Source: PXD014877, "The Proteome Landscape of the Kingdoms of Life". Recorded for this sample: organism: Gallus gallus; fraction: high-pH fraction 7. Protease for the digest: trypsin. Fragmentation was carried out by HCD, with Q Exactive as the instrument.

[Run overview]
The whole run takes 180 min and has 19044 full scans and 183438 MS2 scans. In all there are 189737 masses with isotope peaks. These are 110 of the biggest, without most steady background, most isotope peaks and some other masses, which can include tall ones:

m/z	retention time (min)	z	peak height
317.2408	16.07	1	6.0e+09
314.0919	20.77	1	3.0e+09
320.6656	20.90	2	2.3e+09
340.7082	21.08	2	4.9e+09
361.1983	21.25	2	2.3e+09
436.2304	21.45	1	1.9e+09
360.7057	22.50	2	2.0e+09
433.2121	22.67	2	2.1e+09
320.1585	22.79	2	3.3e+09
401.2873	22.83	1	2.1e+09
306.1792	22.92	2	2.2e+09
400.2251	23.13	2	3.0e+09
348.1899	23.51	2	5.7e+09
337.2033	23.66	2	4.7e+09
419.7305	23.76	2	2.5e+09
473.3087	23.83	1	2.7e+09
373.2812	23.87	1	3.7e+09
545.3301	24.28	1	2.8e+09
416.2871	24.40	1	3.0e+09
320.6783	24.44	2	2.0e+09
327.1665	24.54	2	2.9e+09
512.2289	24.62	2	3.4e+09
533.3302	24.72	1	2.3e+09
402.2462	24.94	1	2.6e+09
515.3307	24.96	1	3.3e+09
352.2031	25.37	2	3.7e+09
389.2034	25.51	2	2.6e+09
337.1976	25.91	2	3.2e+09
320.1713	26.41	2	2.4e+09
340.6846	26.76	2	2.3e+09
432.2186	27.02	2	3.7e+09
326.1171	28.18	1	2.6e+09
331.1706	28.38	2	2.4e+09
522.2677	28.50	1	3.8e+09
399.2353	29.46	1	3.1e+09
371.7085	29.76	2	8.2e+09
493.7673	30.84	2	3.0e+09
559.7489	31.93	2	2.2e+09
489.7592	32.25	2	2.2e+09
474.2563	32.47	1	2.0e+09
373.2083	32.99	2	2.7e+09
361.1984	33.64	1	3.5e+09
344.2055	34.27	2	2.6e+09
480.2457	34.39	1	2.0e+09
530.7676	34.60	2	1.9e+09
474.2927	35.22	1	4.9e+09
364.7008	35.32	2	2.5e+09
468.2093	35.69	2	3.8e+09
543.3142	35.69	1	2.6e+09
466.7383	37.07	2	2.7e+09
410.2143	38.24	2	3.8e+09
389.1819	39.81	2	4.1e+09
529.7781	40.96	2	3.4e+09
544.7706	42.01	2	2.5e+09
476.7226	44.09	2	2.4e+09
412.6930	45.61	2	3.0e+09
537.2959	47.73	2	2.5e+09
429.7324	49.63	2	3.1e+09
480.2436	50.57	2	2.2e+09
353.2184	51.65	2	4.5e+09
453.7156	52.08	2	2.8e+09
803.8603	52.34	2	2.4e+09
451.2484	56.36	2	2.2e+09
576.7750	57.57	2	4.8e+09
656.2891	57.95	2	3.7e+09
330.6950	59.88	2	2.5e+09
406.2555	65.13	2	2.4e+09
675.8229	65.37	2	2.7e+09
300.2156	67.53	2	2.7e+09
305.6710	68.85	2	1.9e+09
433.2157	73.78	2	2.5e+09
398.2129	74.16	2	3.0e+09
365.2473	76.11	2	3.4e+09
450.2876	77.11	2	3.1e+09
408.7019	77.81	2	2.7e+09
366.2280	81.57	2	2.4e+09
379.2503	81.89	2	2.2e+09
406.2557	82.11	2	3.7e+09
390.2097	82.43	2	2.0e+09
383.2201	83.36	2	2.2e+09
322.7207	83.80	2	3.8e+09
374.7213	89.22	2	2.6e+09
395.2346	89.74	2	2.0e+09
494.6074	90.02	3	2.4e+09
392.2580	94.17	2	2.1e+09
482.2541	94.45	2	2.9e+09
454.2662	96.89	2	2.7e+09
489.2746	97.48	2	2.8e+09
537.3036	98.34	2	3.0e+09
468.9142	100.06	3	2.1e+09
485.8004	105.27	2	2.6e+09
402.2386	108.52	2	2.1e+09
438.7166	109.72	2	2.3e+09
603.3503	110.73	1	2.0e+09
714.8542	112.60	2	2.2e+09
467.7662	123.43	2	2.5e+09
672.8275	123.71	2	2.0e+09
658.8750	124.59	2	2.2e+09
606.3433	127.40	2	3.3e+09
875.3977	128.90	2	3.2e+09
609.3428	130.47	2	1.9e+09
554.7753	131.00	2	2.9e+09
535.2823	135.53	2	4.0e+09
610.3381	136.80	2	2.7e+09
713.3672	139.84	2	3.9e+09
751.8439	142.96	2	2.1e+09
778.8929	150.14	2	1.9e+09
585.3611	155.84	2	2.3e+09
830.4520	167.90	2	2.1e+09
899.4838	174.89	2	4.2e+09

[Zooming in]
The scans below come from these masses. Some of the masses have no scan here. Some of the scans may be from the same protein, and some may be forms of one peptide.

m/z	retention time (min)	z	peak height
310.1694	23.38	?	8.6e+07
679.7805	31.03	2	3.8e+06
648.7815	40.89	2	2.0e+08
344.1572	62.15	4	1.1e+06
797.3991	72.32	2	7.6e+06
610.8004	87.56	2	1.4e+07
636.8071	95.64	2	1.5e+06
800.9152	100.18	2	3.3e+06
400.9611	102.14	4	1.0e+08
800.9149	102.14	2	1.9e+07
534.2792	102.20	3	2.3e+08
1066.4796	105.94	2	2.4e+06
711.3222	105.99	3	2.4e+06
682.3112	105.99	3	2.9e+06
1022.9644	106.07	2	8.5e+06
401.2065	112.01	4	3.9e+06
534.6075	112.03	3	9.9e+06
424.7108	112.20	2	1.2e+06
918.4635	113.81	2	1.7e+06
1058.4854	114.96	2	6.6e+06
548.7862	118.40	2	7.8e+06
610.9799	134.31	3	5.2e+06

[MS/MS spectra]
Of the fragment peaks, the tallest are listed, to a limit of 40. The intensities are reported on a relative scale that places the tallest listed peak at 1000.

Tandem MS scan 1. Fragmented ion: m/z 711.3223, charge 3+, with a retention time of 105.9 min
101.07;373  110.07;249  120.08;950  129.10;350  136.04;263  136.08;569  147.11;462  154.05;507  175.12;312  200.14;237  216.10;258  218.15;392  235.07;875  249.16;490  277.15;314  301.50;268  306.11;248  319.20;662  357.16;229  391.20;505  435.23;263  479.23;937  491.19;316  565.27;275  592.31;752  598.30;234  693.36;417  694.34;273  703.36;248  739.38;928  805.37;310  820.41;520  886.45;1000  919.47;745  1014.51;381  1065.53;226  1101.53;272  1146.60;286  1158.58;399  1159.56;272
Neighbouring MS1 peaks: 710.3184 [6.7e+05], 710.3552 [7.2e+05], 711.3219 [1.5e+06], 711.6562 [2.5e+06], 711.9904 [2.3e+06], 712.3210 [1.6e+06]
Peaks accounted for: y1 = 147.11, y2 = 218.15, y3 = 319.20, y4 = 479.23, y5 = 592.31, y6 = 739.38, y7 = 886.45, y8 = 1014.51, y9 = 1101.53, b2 = 235.07, b3 = 306.11, b5 = 491.19, y1-H2O = 129.10, y2-H2O = 200.14, internal NT = 216.10, imm. Q = 101.07, imm. F = 120.08
Plausible peptides:
#1 SM(+15.99)ANAGPNTNGSQFFIC(+57.02)TAK, probability 0.99
Protein: Peptidyl-prolyl cis-trans isomerase (D0EKR3) (or a close relative)

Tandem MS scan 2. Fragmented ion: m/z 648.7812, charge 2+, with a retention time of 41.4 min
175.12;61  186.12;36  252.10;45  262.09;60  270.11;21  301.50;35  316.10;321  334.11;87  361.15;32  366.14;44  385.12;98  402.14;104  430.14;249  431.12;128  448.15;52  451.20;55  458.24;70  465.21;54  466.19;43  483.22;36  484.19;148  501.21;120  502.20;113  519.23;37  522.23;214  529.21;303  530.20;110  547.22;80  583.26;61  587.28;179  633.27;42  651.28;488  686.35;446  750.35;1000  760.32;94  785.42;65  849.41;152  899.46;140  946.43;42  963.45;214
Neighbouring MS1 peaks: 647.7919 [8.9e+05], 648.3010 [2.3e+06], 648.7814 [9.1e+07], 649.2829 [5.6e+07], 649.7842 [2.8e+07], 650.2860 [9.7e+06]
Peaks accounted for: y1 = 175.12, y3 = 451.20, y4 = 522.23, y5 = 651.28, y6 = 750.35, y7 = 849.41, y8 = 963.45, b3 = 334.11, b4 = 448.15, b5 = 547.22, y4-CH4SO = 458.24, y5-CH4SO = 587.28, y5-H2O = 633.27, y6-CH4SO = 686.35, y7-CH4SO = 785.42, y8-CH4SO = 899.46, y8-NH3 = 946.43, b3-CH4SO = 270.11, b3-H2O = 316.10, b4-H2O = 430.14, b4-NH3 = 431.12, b5-CH4SO = 483.22, b5-H2O = 529.21, a5 = 519.23, internal M(+15.99)N = 262.09, internal M(+15.99)NV = 361.15
Plausible peptides:
#1 EGM(+15.99)NVVEAM(+15.99)ER, probability 0.99
Protein: Peptidyl-prolyl cis-trans isomerase (D0EKR3)

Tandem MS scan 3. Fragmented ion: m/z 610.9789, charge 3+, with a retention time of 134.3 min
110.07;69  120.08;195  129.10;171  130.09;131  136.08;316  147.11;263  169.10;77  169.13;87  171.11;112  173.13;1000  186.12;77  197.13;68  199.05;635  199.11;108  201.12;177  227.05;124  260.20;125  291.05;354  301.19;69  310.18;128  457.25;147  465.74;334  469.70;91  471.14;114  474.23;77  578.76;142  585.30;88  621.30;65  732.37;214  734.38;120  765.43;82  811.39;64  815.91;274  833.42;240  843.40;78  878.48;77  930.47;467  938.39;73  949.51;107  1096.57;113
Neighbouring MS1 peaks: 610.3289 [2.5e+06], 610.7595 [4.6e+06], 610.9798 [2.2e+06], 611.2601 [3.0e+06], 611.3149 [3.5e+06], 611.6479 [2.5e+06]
Peaks accounted for: y1 = 147.11, y2 = 260.20, y8 = 949.51, y9 = 1096.57, y12++ = 734.38, y13++ = 815.91, b2 = 201.12, y1-H2O = 129.10, y1-NH3 = 130.09, a2 = 173.13, imm. F = 120.08, imm. Y = 136.08
Plausible peptides:
#1 SIYGEK(+57.02)FADENFILK, probability 0.65
#2 SIYGE(+57.02)KFADENFILK, probability 0.05
The fragments leave the site open.
Protein: Peptidyl-prolyl cis-trans isomerase (D0EKR3), if the peptide is right

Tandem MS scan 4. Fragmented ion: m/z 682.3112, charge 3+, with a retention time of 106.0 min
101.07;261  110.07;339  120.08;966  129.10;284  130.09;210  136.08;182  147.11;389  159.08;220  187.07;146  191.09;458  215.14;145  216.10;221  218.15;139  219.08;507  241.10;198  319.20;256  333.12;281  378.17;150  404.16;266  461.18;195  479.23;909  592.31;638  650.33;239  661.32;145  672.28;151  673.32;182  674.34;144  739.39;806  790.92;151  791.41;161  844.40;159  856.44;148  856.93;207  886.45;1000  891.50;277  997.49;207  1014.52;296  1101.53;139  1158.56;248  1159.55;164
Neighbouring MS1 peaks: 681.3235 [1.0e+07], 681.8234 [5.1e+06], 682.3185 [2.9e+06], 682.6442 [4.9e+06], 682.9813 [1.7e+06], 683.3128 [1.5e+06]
Relative to scan 1, the neutral mass is about 87.03 Da lighter. Recurring here: scan 1's y1, y2, y3, y4, y5, y6, y7 and y8. Shifted by that mass: scan 1's b3 to 219.08 (b2 here), b5 to 404.16 (b4 here).
Peaks accounted for: y1 = 147.11, y2 = 218.15, y3 = 319.20, y4 = 479.23, y5 = 592.31, y6 = 739.39, y7 = 886.45, y8 = 1014.52, y10 = 1158.56, b2 = 219.08, b3 = 333.12, b4 = 404.16, b7 = 672.28, y1-H2O = 129.10, y1-NH3 = 130.09, a2 = 191.09, internal NT = 216.10, imm. Q = 101.07, imm. F = 120.08
Plausible peptides:
#1 M(+15.99)ANAGPNTNGSQFFIC(+57.02)TAK, probability 0.99
Protein: Peptidyl-prolyl cis-trans isomerase (D0EKR3) (or a close relative)

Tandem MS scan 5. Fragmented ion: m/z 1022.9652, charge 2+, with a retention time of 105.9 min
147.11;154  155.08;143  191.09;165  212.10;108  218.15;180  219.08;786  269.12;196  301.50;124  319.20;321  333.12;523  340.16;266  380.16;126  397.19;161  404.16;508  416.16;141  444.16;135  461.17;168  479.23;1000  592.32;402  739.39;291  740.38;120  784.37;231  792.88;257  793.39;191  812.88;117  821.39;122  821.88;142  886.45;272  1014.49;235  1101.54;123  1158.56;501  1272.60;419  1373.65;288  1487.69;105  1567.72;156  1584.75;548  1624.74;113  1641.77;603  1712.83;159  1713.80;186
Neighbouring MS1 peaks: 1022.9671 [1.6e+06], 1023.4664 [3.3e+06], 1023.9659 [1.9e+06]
Same neutral mass as scan 4, at another charge and at about the same time. Shared peaks include scan 4's y1, y2, y3, y4, y5, y6, y7 and y10.
Peaks accounted for: y1 = 147.11, y2 = 218.15, y3 = 319.20, y4 = 479.23, y5 = 592.32, y6 = 739.39, y7 = 886.45, y8 = 1014.49, y9 = 1101.54, y10 = 1158.56, y11 = 1272.60, y12 = 1373.65, y13 = 1487.69, y14 = 1584.75, y14++ = 792.88, y15 = 1641.77, y15++ = 821.39, y16 = 1712.83, b2 = 219.08, b3 = 333.12, b4 = 404.16, b5 = 461.17, y14-NH3 = 1567.72, y14-NH3++ = 784.37, y15-NH3 = 1624.74, y15-NH3++ = 812.88, b2-CH4SO = 155.08, b3-CH4SO = 269.12, b4-CH4SO = 340.16, b5-CH4SO = 397.19, b5-NH3 = 444.16, a2 = 191.09, internal PN = 212.10
Plausible peptides:
#1 M(+15.99)ANAGPNTNGSQFFIC(+57.02)TAK, probability 0.99
Protein: Peptidyl-prolyl cis-trans isomerase (D0EKR3) (or a close relative)

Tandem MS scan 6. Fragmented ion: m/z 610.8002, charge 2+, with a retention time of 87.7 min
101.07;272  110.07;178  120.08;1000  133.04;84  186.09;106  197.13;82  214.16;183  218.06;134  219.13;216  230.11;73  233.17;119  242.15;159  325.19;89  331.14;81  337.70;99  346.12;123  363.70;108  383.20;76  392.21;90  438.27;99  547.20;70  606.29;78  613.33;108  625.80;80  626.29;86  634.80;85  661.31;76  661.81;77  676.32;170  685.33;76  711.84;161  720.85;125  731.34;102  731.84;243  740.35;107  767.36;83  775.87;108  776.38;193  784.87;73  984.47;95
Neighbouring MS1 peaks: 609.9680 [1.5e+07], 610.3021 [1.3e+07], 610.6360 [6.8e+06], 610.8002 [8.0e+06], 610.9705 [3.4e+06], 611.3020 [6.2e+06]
Peaks accounted for: y2 = 219.13, b2 = 242.15, b3-H2O = 325.19, b4-H2O = 438.27, b9-H2O = 984.47, a1 = 101.07, a2 = 214.16, internal C(+57.02)GQ = 346.12, imm. C(cam) = 133.04
Plausible peptides:
#1 QITISNC(+57.02)GQLS, probability 0.60
Protein: Peptidyl-prolyl cis-trans isomerase (D0EKR3), if the peptide is right

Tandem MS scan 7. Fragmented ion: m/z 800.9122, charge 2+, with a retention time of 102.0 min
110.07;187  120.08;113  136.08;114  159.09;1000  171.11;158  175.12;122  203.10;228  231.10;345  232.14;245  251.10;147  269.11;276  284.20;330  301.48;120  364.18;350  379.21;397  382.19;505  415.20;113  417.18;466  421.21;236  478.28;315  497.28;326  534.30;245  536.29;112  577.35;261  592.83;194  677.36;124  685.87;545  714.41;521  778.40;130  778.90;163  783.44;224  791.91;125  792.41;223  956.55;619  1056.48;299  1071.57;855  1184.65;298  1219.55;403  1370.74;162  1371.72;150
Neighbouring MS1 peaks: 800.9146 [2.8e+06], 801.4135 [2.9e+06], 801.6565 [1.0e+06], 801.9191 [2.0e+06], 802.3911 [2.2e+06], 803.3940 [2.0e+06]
Peaks accounted for: y1 = 175.12, y2 = 232.14, y3 = 379.21, y4 = 478.28, y5 = 577.35, y6 = 714.41, y8 = 956.55, y9 = 1071.57, y9++ = 536.29, y10 = 1184.65, y10++ = 592.83, y11 = 1370.74, y11++ = 685.87, b2 = 231.10, b3 = 417.18, y11-NH3++ = 677.36, a2 = 203.10, parent-H2O++ = 791.91, parent-NH3++ = 792.41, internal WLD = 415.20, imm. H = 110.07, imm. F = 120.08, imm. W = 159.09
Plausible peptides:
#1 TEWLDGK(+57.02)HVVFGR, probability 0.75
Protein: Peptidyl-prolyl cis-trans isomerase (D0EKR3), if the peptide is right

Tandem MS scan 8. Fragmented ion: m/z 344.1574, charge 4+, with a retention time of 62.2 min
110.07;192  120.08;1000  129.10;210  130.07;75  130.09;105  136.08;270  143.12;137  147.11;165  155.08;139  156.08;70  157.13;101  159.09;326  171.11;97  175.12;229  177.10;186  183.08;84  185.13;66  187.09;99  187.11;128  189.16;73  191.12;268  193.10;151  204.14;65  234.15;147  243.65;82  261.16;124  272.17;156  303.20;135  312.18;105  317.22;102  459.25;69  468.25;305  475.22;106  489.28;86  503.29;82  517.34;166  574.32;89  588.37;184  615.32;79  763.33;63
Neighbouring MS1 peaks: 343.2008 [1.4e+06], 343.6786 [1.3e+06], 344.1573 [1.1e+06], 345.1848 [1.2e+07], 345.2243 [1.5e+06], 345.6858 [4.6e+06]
Peaks accounted for: y1 = 175.12, y2 = 312.18, y3 = 459.25, y6 = 763.33, y7++ = 475.22, b2-H2O = 187.09, a2 = 177.10, imm. H = 110.07, imm. F = 120.08, imm. Y = 136.08
Plausible peptides:
#1 GFGYK(+58.01)GSC(+57.02)FHR, probability 0.75
Protein: Peptidyl-prolyl cis-trans isomerase (D0EKR3), if the peptide is right

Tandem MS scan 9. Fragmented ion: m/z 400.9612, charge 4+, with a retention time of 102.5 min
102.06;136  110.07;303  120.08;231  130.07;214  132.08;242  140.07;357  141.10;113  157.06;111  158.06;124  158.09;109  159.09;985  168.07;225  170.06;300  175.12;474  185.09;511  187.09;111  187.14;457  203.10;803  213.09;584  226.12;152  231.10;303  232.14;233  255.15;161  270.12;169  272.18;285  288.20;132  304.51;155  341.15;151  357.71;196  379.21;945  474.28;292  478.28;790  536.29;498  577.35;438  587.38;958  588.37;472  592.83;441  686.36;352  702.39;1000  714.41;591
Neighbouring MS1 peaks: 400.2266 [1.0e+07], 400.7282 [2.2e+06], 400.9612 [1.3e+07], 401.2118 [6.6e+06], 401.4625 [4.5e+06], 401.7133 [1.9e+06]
Peaks accounted for: y1 = 175.12, y2 = 232.14, y3 = 379.21, y4 = 478.28, y5 = 577.35, y6 = 714.41, y6++ = 357.71, y9++ = 536.29, y10++ = 592.83, b2 = 231.10, y1-NH3 = 158.09, b2-H2O = 213.09, a2 = 203.10, imm. E = 102.06, imm. H = 110.07, imm. F = 120.08, imm. W = 159.09
Plausible peptides:
#1 TEWLDGK(+57.02)HVVFGR, probability 0.70
Protein: Peptidyl-prolyl cis-trans isomerase (D0EKR3), if the peptide is right

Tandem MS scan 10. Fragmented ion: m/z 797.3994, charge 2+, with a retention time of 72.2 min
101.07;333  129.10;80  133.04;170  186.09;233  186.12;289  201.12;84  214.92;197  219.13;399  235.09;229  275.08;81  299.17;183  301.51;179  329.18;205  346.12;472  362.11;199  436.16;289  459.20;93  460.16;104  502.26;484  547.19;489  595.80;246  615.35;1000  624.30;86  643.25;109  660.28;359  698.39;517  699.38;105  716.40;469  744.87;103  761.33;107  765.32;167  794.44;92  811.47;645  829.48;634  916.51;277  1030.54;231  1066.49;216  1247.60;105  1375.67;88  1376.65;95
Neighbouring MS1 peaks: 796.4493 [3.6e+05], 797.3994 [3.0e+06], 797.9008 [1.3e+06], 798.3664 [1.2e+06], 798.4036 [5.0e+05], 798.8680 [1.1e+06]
Peaks accounted for: y2 = 219.13, y7 = 765.32, b4 = 502.26, b5 = 615.35, b6 = 716.40, b7 = 829.48, b8 = 916.51, b9 = 1030.54, b10++ = 595.80, b11 = 1247.60, b11++ = 624.30, b12 = 1375.67, b13++ = 744.87, y2-H2O = 201.12, y3-H2O = 329.18, y6-H2O = 660.28, b6-H2O = 698.39, b6-NH3 = 699.38, b7-H2O = 811.47, internal GQ = 186.09, internal NC(+57.02) = 275.08, internal GQL = 299.17, internal C(+57.02)GQ = 346.12, internal SNC(+57.02) = 362.11, internal C(+57.02)GQL = 459.20, internal NC(+57.02)GQ = 460.16, imm. Q = 101.07, imm. C(cam) = 133.04
Plausible peptides:
#1 TSK(+57.02)QITISNC(+57.02)GQLS, probability 0.35
#2 (+57.02)-TSKQITISNC(+57.02)GQLS, probability 0.30
The fragments leave the site open.
Protein: Peptidyl-prolyl cis-trans isomerase (D0EKR3), if the peptide is right

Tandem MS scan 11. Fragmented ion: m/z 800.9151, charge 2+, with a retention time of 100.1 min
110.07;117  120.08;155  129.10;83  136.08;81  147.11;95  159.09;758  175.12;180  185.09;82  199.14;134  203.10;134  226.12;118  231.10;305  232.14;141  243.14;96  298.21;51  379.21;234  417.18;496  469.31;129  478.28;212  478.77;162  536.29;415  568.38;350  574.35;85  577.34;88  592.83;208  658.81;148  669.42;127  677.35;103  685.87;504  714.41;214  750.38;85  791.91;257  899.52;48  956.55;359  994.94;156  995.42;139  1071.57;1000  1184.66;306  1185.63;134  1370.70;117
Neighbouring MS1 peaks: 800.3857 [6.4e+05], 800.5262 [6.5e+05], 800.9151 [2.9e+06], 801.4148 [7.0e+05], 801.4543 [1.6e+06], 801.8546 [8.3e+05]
Peaks accounted for: y1 = 175.12, y2 = 232.14, y3 = 379.21, y4 = 478.28, y5 = 577.34, y6 = 714.41, y7 = 899.52, y8 = 956.55, y8++ = 478.77, y9 = 1071.57, y9++ = 536.29, y10 = 1184.66, y10++ = 592.83, y11++ = 685.87, y12++ = 750.38, b2 = 231.10, b3 = 417.18, y11-NH3++ = 677.35, a2 = 203.10, parent-H2O++ = 791.91, internal VV = 199.14, imm. H = 110.07, imm. F = 120.08, imm. W = 159.09
Plausible peptides:
#1 TEWLDGK(+57.02)HVVFGR, probability 0.75
Protein: Peptidyl-prolyl cis-trans isomerase (D0EKR3), if the peptide is right

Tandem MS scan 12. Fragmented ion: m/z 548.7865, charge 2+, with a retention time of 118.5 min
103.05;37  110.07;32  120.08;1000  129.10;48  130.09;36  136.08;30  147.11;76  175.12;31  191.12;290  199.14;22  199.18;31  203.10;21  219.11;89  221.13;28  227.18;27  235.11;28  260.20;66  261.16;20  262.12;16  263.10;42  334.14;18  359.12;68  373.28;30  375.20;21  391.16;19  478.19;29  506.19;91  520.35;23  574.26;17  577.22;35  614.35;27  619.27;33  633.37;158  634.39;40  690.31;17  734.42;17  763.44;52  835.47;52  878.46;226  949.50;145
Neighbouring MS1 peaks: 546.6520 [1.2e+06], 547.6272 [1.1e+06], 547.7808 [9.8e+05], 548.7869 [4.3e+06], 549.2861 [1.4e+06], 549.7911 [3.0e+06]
Peaks accounted for: y1 = 147.11, y2 = 260.20, y3 = 373.28, y4 = 520.35, y5 = 634.39, y6 = 763.44, y7 = 878.46, y8 = 949.50, b2 = 219.11, b3 = 334.14, b5 = 577.22, y1-H2O = 129.10, y1-NH3 = 130.09, a2 = 191.12, internal IL-CO = 199.18, internal IL = 227.18, internal FI = 261.16, internal NF = 262.12, internal DEN = 359.12, internal NFI = 375.20, internal DENF = 506.19, imm. F = 120.08
Plausible peptides:
#1 FADENFILK, probability 0.99
Protein: Peptidyl-prolyl cis-trans isomerase (D0EKR3)

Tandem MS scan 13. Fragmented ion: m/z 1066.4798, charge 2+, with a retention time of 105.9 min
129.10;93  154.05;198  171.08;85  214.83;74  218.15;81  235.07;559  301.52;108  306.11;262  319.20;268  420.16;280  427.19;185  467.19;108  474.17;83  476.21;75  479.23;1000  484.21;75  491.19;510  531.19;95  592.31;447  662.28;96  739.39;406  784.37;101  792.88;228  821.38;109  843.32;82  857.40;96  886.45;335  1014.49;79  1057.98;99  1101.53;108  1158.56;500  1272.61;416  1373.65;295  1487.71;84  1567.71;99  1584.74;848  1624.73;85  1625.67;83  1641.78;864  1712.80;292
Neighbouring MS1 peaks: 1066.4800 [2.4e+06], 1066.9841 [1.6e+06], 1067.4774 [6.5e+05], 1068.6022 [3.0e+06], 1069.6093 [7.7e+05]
The same neutral mass as scan 1, in a different charge state and at about the same time. Shared peaks include scan 1's y2, y3, y4, y5, y6, y7, y8 and y9.
Peaks accounted for: y2 = 218.15, y3 = 319.20, y4 = 479.23, y5 = 592.31, y6 = 739.39, y7 = 886.45, y8 = 1014.49, y9 = 1101.53, y10 = 1158.56, y11 = 1272.61, y12 = 1373.65, y13 = 1487.71, y14 = 1584.74, y14++ = 792.88, y15 = 1641.78, y15++ = 821.38, y16 = 1712.80, b2 = 235.07, b3 = 306.11, b4 = 420.16, b5 = 491.19, y1-H2O = 129.10, y14-NH3 = 1567.71, y14-NH3++ = 784.37, y15-NH3 = 1624.73, b2-CH4SO = 171.08, b5-CH4SO = 427.19, b5-NH3 = 474.17, b6-CH4SO = 484.21, b6-NH3 = 531.19, b9-NH3 = 843.32, parent-NH3++ = 1057.98
Plausible peptides:
#1 SM(+15.99)ANAGPNTNGSQFFIC(+57.02)TAK, probability 0.99
Protein: Peptidyl-prolyl cis-trans isomerase (D0EKR3) (or a close relative)

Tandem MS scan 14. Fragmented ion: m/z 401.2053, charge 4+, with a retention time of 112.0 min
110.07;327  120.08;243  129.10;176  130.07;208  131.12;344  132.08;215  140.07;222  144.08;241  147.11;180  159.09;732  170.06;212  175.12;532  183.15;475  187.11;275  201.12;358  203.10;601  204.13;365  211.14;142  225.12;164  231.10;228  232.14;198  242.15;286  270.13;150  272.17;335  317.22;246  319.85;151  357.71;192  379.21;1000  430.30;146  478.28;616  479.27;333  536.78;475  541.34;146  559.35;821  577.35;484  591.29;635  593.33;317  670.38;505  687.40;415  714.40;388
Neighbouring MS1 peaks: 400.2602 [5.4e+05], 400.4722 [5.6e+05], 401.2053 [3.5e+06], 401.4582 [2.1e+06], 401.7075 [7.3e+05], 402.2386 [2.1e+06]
Peaks accounted for: y1 = 175.12, y2 = 232.14, y3 = 379.21, y4 = 478.28, y5 = 577.35, y6 = 714.40, y6++ = 357.71, y8++ = 479.27, y8+++ = 319.85, y9++ = 536.78, y10++ = 593.33, b2 = 231.10, a2 = 203.10, imm. H = 110.07, imm. F = 120.08, imm. W = 159.09
Plausible peptides:
#1 TEWLDGK(+58.01)HVVFGR, probability 0.75
Protein: Peptidyl-prolyl cis-trans isomerase (D0EKR3), if the peptide is right

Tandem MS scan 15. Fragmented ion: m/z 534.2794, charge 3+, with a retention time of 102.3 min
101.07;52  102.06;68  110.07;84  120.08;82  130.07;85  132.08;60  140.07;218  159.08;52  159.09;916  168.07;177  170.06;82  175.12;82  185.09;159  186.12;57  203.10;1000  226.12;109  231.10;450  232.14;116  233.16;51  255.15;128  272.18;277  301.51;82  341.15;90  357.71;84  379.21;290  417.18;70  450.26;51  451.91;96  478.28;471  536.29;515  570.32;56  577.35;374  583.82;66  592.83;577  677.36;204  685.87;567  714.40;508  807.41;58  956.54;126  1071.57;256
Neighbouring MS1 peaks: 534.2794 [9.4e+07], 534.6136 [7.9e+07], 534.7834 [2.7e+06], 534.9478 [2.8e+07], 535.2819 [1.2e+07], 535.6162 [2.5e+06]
Peaks accounted for: y1 = 175.12, y2 = 232.14, y3 = 379.21, y4 = 478.28, y5 = 577.35, y6 = 714.40, y6++ = 357.71, y7++ = 450.26, y8 = 956.54, y9 = 1071.57, y9++ = 536.29, y10++ = 592.83, y11++ = 685.87, b2 = 231.10, b3 = 417.18, y10-H2O++ = 583.82, y11-NH3++ = 677.36, a2 = 203.10, imm. E = 102.06, imm. H = 110.07, imm. F = 120.08, imm. W = 159.09
Plausible peptides:
#1 TEWLDGK(+57.02)HVVFGR, probability 0.90
Protein: Peptidyl-prolyl cis-trans isomerase (D0EKR3)

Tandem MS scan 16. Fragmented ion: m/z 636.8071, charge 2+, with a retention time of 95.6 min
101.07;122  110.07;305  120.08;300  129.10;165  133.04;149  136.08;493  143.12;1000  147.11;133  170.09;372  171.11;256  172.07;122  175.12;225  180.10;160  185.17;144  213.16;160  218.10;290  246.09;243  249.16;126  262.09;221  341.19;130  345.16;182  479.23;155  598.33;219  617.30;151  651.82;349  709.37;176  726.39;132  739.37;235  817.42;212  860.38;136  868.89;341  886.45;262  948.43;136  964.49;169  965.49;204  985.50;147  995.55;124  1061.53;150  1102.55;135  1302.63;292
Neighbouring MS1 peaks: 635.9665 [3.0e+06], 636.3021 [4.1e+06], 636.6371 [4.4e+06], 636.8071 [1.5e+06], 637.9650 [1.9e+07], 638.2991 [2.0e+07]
Relative to scan 4, the neutral mass is about 772.31 Da lighter. Recurring here: that scan's y1, y4, y6 and y7.
Peaks accounted for: y1 = 147.11, y4 = 479.23, y6 = 739.37, y7 = 886.45, b2 = 172.07, y1-H2O = 129.10, imm. Q = 101.07, imm. F = 120.08, imm. C(cam) = 133.04
Plausible peptides:
#1 NGSQFFIC(+57.02)TAK, probability 0.85
Protein: Peptidyl-prolyl cis-trans isomerase (D0EKR3) (or a close relative)

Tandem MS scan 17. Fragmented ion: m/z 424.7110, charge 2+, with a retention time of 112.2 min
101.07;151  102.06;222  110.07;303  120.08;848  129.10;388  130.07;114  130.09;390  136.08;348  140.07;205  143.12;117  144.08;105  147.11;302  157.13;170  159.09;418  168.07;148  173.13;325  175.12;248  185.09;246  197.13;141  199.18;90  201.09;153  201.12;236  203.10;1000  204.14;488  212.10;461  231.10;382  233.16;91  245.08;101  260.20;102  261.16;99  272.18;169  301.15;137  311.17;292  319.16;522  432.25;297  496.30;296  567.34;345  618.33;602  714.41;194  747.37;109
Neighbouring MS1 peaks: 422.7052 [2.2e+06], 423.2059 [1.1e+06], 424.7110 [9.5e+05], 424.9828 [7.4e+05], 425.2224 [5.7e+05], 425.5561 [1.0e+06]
Against scan 15, this peptide measures about 752.41 Da lighter. Shared peaks include scan 15's b2. Moved by the same mass: that scan's y8 to 204.14 (y2 here), y9 to 319.16 (y3 here).
Peaks accounted for: y1 = 147.11, y2 = 204.14, y3 = 319.16, y4 = 432.25, y5 = 618.33, y6 = 747.37, b2 = 231.10, y1-H2O = 129.10, y1-NH3 = 130.09, y3-H2O = 301.15, a2 = 203.10, imm. E = 102.06, imm. W = 159.09
Plausible peptides:
#1 TEWLDGK, probability 0.99
Protein: Peptidyl-prolyl cis-trans isomerase (D0EKR3) (or a close relative)

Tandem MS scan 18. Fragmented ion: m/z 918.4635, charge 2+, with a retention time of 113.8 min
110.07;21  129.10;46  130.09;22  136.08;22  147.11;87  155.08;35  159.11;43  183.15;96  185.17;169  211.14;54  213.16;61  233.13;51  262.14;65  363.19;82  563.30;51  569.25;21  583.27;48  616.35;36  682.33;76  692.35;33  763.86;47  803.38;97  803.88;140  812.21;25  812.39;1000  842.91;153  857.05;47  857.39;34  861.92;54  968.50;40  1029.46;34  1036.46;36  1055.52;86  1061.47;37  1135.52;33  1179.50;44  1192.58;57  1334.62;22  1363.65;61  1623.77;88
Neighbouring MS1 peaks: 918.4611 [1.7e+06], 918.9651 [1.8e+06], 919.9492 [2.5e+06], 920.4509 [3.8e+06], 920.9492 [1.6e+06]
Peaks accounted for: y1 = 147.11, y2 = 262.14, y3 = 363.19, y5 = 563.30, y6 = 692.35, y8 = 968.50, y9 = 1055.52, y10 = 1192.58, y12 = 1363.65, y12++ = 682.33, y13++ = 763.86, y14 = 1623.77, y14++ = 812.39, y15++ = 861.92, b2 = 213.16, y1-H2O = 129.10, y1-NH3 = 130.09, y14-H2O++ = 803.38, y14-NH3++ = 803.88, a2 = 185.17, internal PYGNH = 569.25, imm. H = 110.07, imm. Y = 136.08
Plausible peptides:
#1 LVPYGNHSYLESLTDK, probability 0.99
Protein: Beclin-1 (BECN1, Q5ZKS6)

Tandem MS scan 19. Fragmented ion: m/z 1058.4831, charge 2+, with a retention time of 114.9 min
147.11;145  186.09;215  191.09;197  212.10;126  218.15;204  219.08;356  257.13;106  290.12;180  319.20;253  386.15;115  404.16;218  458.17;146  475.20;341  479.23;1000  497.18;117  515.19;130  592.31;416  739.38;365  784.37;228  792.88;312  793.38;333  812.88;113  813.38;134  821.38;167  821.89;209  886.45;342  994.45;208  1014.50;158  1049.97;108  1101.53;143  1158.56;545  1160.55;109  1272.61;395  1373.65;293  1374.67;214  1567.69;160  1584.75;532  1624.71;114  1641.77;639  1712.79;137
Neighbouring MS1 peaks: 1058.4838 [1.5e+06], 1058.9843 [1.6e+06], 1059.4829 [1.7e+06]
Against scan 13, this peptide measures about 15.99 Da lighter. Shared peaks include scan 13's y10, y11, y12, y14, y14++, y15, y15++ and y16. Shifted by that mass: that scan's b2 to 219.08, b3 to 290.12, b4 to 404.16, b5 to 475.20.
Peaks accounted for: y1 = 147.11, y2 = 218.15, y3 = 319.20, y4 = 479.23, y5 = 592.31, y6 = 739.38, y7 = 886.45, y8 = 1014.50, y9 = 1101.53, y10 = 1158.56, y11 = 1272.61, y12 = 1373.65, y14 = 1584.75, y14++ = 792.88, y15 = 1641.77, y15++ = 821.38, y16 = 1712.79, b2 = 219.08, b3 = 290.12, b4 = 404.16, b5 = 475.20, y14-NH3++ = 784.37, y15-NH3++ = 812.88, b4-H2O = 386.15, b5-NH3 = 458.17, b6-NH3 = 515.19, a2 = 191.09, parent-NH3++ = 1049.97, internal AN = 186.09, internal PN = 212.10, internal ANA = 257.13, y14++ isotope = 793.38, y15-NH3++ isotope = 813.38
Plausible peptides:
#1 SMANAGPNTNGSQFFIC(+57.02)TAK, probability 0.99
Protein: Peptidyl-prolyl cis-trans isomerase (D0EKR3) (or a close relative)

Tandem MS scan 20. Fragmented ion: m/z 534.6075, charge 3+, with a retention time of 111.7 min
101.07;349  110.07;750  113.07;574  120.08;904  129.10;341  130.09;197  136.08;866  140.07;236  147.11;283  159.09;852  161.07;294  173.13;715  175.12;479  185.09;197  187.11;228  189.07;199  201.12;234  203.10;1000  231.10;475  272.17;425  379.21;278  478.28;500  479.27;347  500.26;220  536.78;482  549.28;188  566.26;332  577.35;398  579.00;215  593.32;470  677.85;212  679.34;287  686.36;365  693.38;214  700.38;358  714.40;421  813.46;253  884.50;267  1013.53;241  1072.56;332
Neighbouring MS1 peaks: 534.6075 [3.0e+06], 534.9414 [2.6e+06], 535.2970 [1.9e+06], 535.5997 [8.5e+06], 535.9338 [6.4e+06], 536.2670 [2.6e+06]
Against scan 15, this peptide measures about 0.98 Da heavier. Recurring here: that scan's b2, y1, y3, y4, y5 and y6. Moved by the same mass, divided by the ion's charge: scan 15's y9 to 1072.56, y9++ to 536.78, y10++ to 593.32, y11++ to 686.36.
Peaks accounted for: y1 = 175.12, y3 = 379.21, y4 = 478.28, y5 = 577.35, y6 = 714.40, y9 = 1072.56, y9++ = 536.78, y10++ = 593.32, y11++ = 686.36, b2 = 231.10, y11-NH3++ = 677.85, a2 = 203.10, imm. H = 110.07, imm. F = 120.08, imm. W = 159.09
Plausible peptides:
#1 TEWLDGK(+58.01)HVVFGR, probability 0.75
Protein: Peptidyl-prolyl cis-trans isomerase (D0EKR3), if the peptide is right

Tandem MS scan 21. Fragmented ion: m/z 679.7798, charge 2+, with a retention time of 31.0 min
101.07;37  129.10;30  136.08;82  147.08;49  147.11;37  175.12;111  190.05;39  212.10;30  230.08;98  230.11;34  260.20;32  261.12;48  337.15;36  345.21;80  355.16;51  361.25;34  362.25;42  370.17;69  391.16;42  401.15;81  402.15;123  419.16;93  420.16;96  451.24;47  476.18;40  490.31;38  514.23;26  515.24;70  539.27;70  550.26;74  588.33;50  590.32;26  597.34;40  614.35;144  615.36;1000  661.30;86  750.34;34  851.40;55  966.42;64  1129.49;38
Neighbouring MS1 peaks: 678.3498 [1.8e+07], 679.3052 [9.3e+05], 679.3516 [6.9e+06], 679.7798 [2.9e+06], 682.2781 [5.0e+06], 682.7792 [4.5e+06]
Peaks accounted for: y1 = 147.11, y3 = 345.21, y7 = 750.34, y8 = 851.40, y9 = 966.42, y10 = 1129.49, b2 = 230.08, y1-H2O = 129.10, imm. Y = 136.08
Plausible peptides:
#1 DNYDTC(+57.02)SGTPTK, probability 0.99
Protein: Stem-loop binding protein (SLBP, A0A8V0YQD1)

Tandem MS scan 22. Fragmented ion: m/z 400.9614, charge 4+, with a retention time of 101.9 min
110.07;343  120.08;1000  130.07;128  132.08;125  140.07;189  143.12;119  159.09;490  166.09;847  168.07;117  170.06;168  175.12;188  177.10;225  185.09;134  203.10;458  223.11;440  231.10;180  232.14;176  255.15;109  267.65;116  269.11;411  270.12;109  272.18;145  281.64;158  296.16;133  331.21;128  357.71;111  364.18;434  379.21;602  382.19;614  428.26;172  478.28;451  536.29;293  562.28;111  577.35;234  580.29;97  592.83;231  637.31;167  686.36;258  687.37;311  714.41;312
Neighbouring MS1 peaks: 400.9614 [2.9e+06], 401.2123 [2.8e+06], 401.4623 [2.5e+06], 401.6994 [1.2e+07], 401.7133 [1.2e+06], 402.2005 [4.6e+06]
The same neutral mass as scan 15, at another charge and at about the same time. The peaks in common include scan 15's y2, y3, y4, y5, y6, y6++, y9++ and y10++.
Peaks accounted for: y1 = 175.12, y2 = 232.14, y3 = 379.21, y4 = 478.28, y5 = 577.35, y6 = 714.41, y6++ = 357.71, y9++ = 536.29, y10++ = 592.83, b2 = 231.10, b9++ = 562.28, a2 = 203.10, imm. H = 110.07, imm. F = 120.08, imm. W = 159.09
Plausible peptides:
#1 TEWLDGK(+57.02)HVVFGR, probability 0.70
Protein: Peptidyl-prolyl cis-trans isomerase (D0EKR3), if the peptide is right

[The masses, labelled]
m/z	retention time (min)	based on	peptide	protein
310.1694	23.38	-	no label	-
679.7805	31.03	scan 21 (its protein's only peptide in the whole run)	DNYDTC(+57.02)SGTPTK	SLBP (rests on one peptide)
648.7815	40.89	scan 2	EGM(+15.99)NVVEAM(+15.99)ER	Peptidyl-prolyl cis-trans isomerase (D0EKR3)
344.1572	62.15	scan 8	GFGYK(+58.01)GSC(+57.02)FHR (uncertain)	Peptidyl-prolyl cis-trans isomerase (D0EKR3), if the peptide is right
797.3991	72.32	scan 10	TSK(+57.02)QITISNC(+57.02)GQLS (only a guess)	Peptidyl-prolyl cis-trans isomerase (D0EKR3), if the peptide is right
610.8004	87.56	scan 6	QITISNC(+57.02)GQLS (uncertain)	Peptidyl-prolyl cis-trans isomerase (D0EKR3), if the peptide is right
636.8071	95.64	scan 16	NGSQFFIC(+57.02)TAK	Peptidyl-prolyl cis-trans isomerase (D0EKR3) (or a close relative)
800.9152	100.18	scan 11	TEWLDGK(+57.02)HVVFGR (uncertain)	Peptidyl-prolyl cis-trans isomerase (D0EKR3), if the peptide is right
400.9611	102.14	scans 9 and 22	TEWLDGK(+57.02)HVVFGR (uncertain)	Peptidyl-prolyl cis-trans isomerase (D0EKR3), if the peptide is right
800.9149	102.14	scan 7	TEWLDGK(+57.02)HVVFGR (uncertain)	Peptidyl-prolyl cis-trans isomerase (D0EKR3), if the peptide is right
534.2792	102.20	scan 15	TEWLDGK(+57.02)HVVFGR	Peptidyl-prolyl cis-trans isomerase (D0EKR3)
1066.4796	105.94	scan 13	SM(+15.99)ANAGPNTNGSQFFIC(+57.02)TAK	Peptidyl-prolyl cis-trans isomerase (D0EKR3) (or a close relative)
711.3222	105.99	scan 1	SM(+15.99)ANAGPNTNGSQFFIC(+57.02)TAK	Peptidyl-prolyl cis-trans isomerase (D0EKR3) (or a close relative)
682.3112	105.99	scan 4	M(+15.99)ANAGPNTNGSQFFIC(+57.02)TAK	Peptidyl-prolyl cis-trans isomerase (D0EKR3) (or a close relative)
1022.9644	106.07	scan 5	M(+15.99)ANAGPNTNGSQFFIC(+57.02)TAK	Peptidyl-prolyl cis-trans isomerase (D0EKR3) (or a close relative)
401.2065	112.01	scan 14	TEWLDGK(+58.01)HVVFGR (uncertain)	Peptidyl-prolyl cis-trans isomerase (D0EKR3), if the peptide is right
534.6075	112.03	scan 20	TEWLDGK(+58.01)HVVFGR (uncertain)	Peptidyl-prolyl cis-trans isomerase (D0EKR3), if the peptide is right
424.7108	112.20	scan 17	TEWLDGK	Peptidyl-prolyl cis-trans isomerase (D0EKR3) (or a close relative)
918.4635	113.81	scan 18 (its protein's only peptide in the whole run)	LVPYGNHSYLESLTDK	BECN1 (rests on one peptide)
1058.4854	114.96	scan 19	SMANAGPNTNGSQFFIC(+57.02)TAK	Peptidyl-prolyl cis-trans isomerase (D0EKR3) (or a close relative)
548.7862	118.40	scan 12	FADENFILK	Peptidyl-prolyl cis-trans isomerase (D0EKR3)
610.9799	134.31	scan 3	SIYGEK(+57.02)FADENFILK (uncertain)	Peptidyl-prolyl cis-trans isomerase (D0EKR3), if the peptide is right

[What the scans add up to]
- Scans 1, 2, 4, 5, 12, 13, 15, 16, 17 and 19: 7 peptides of Peptidyl-prolyl cis-trans isomerase (D0EKR3). These scans cover residues 83-91, 99-131 and 134-144 of its 165 residues. 4 of the peptides could also come from a close relative. Scans 3, 6, 7, 8, 9, 10, 11, 14, 20 and 22 may belong here too.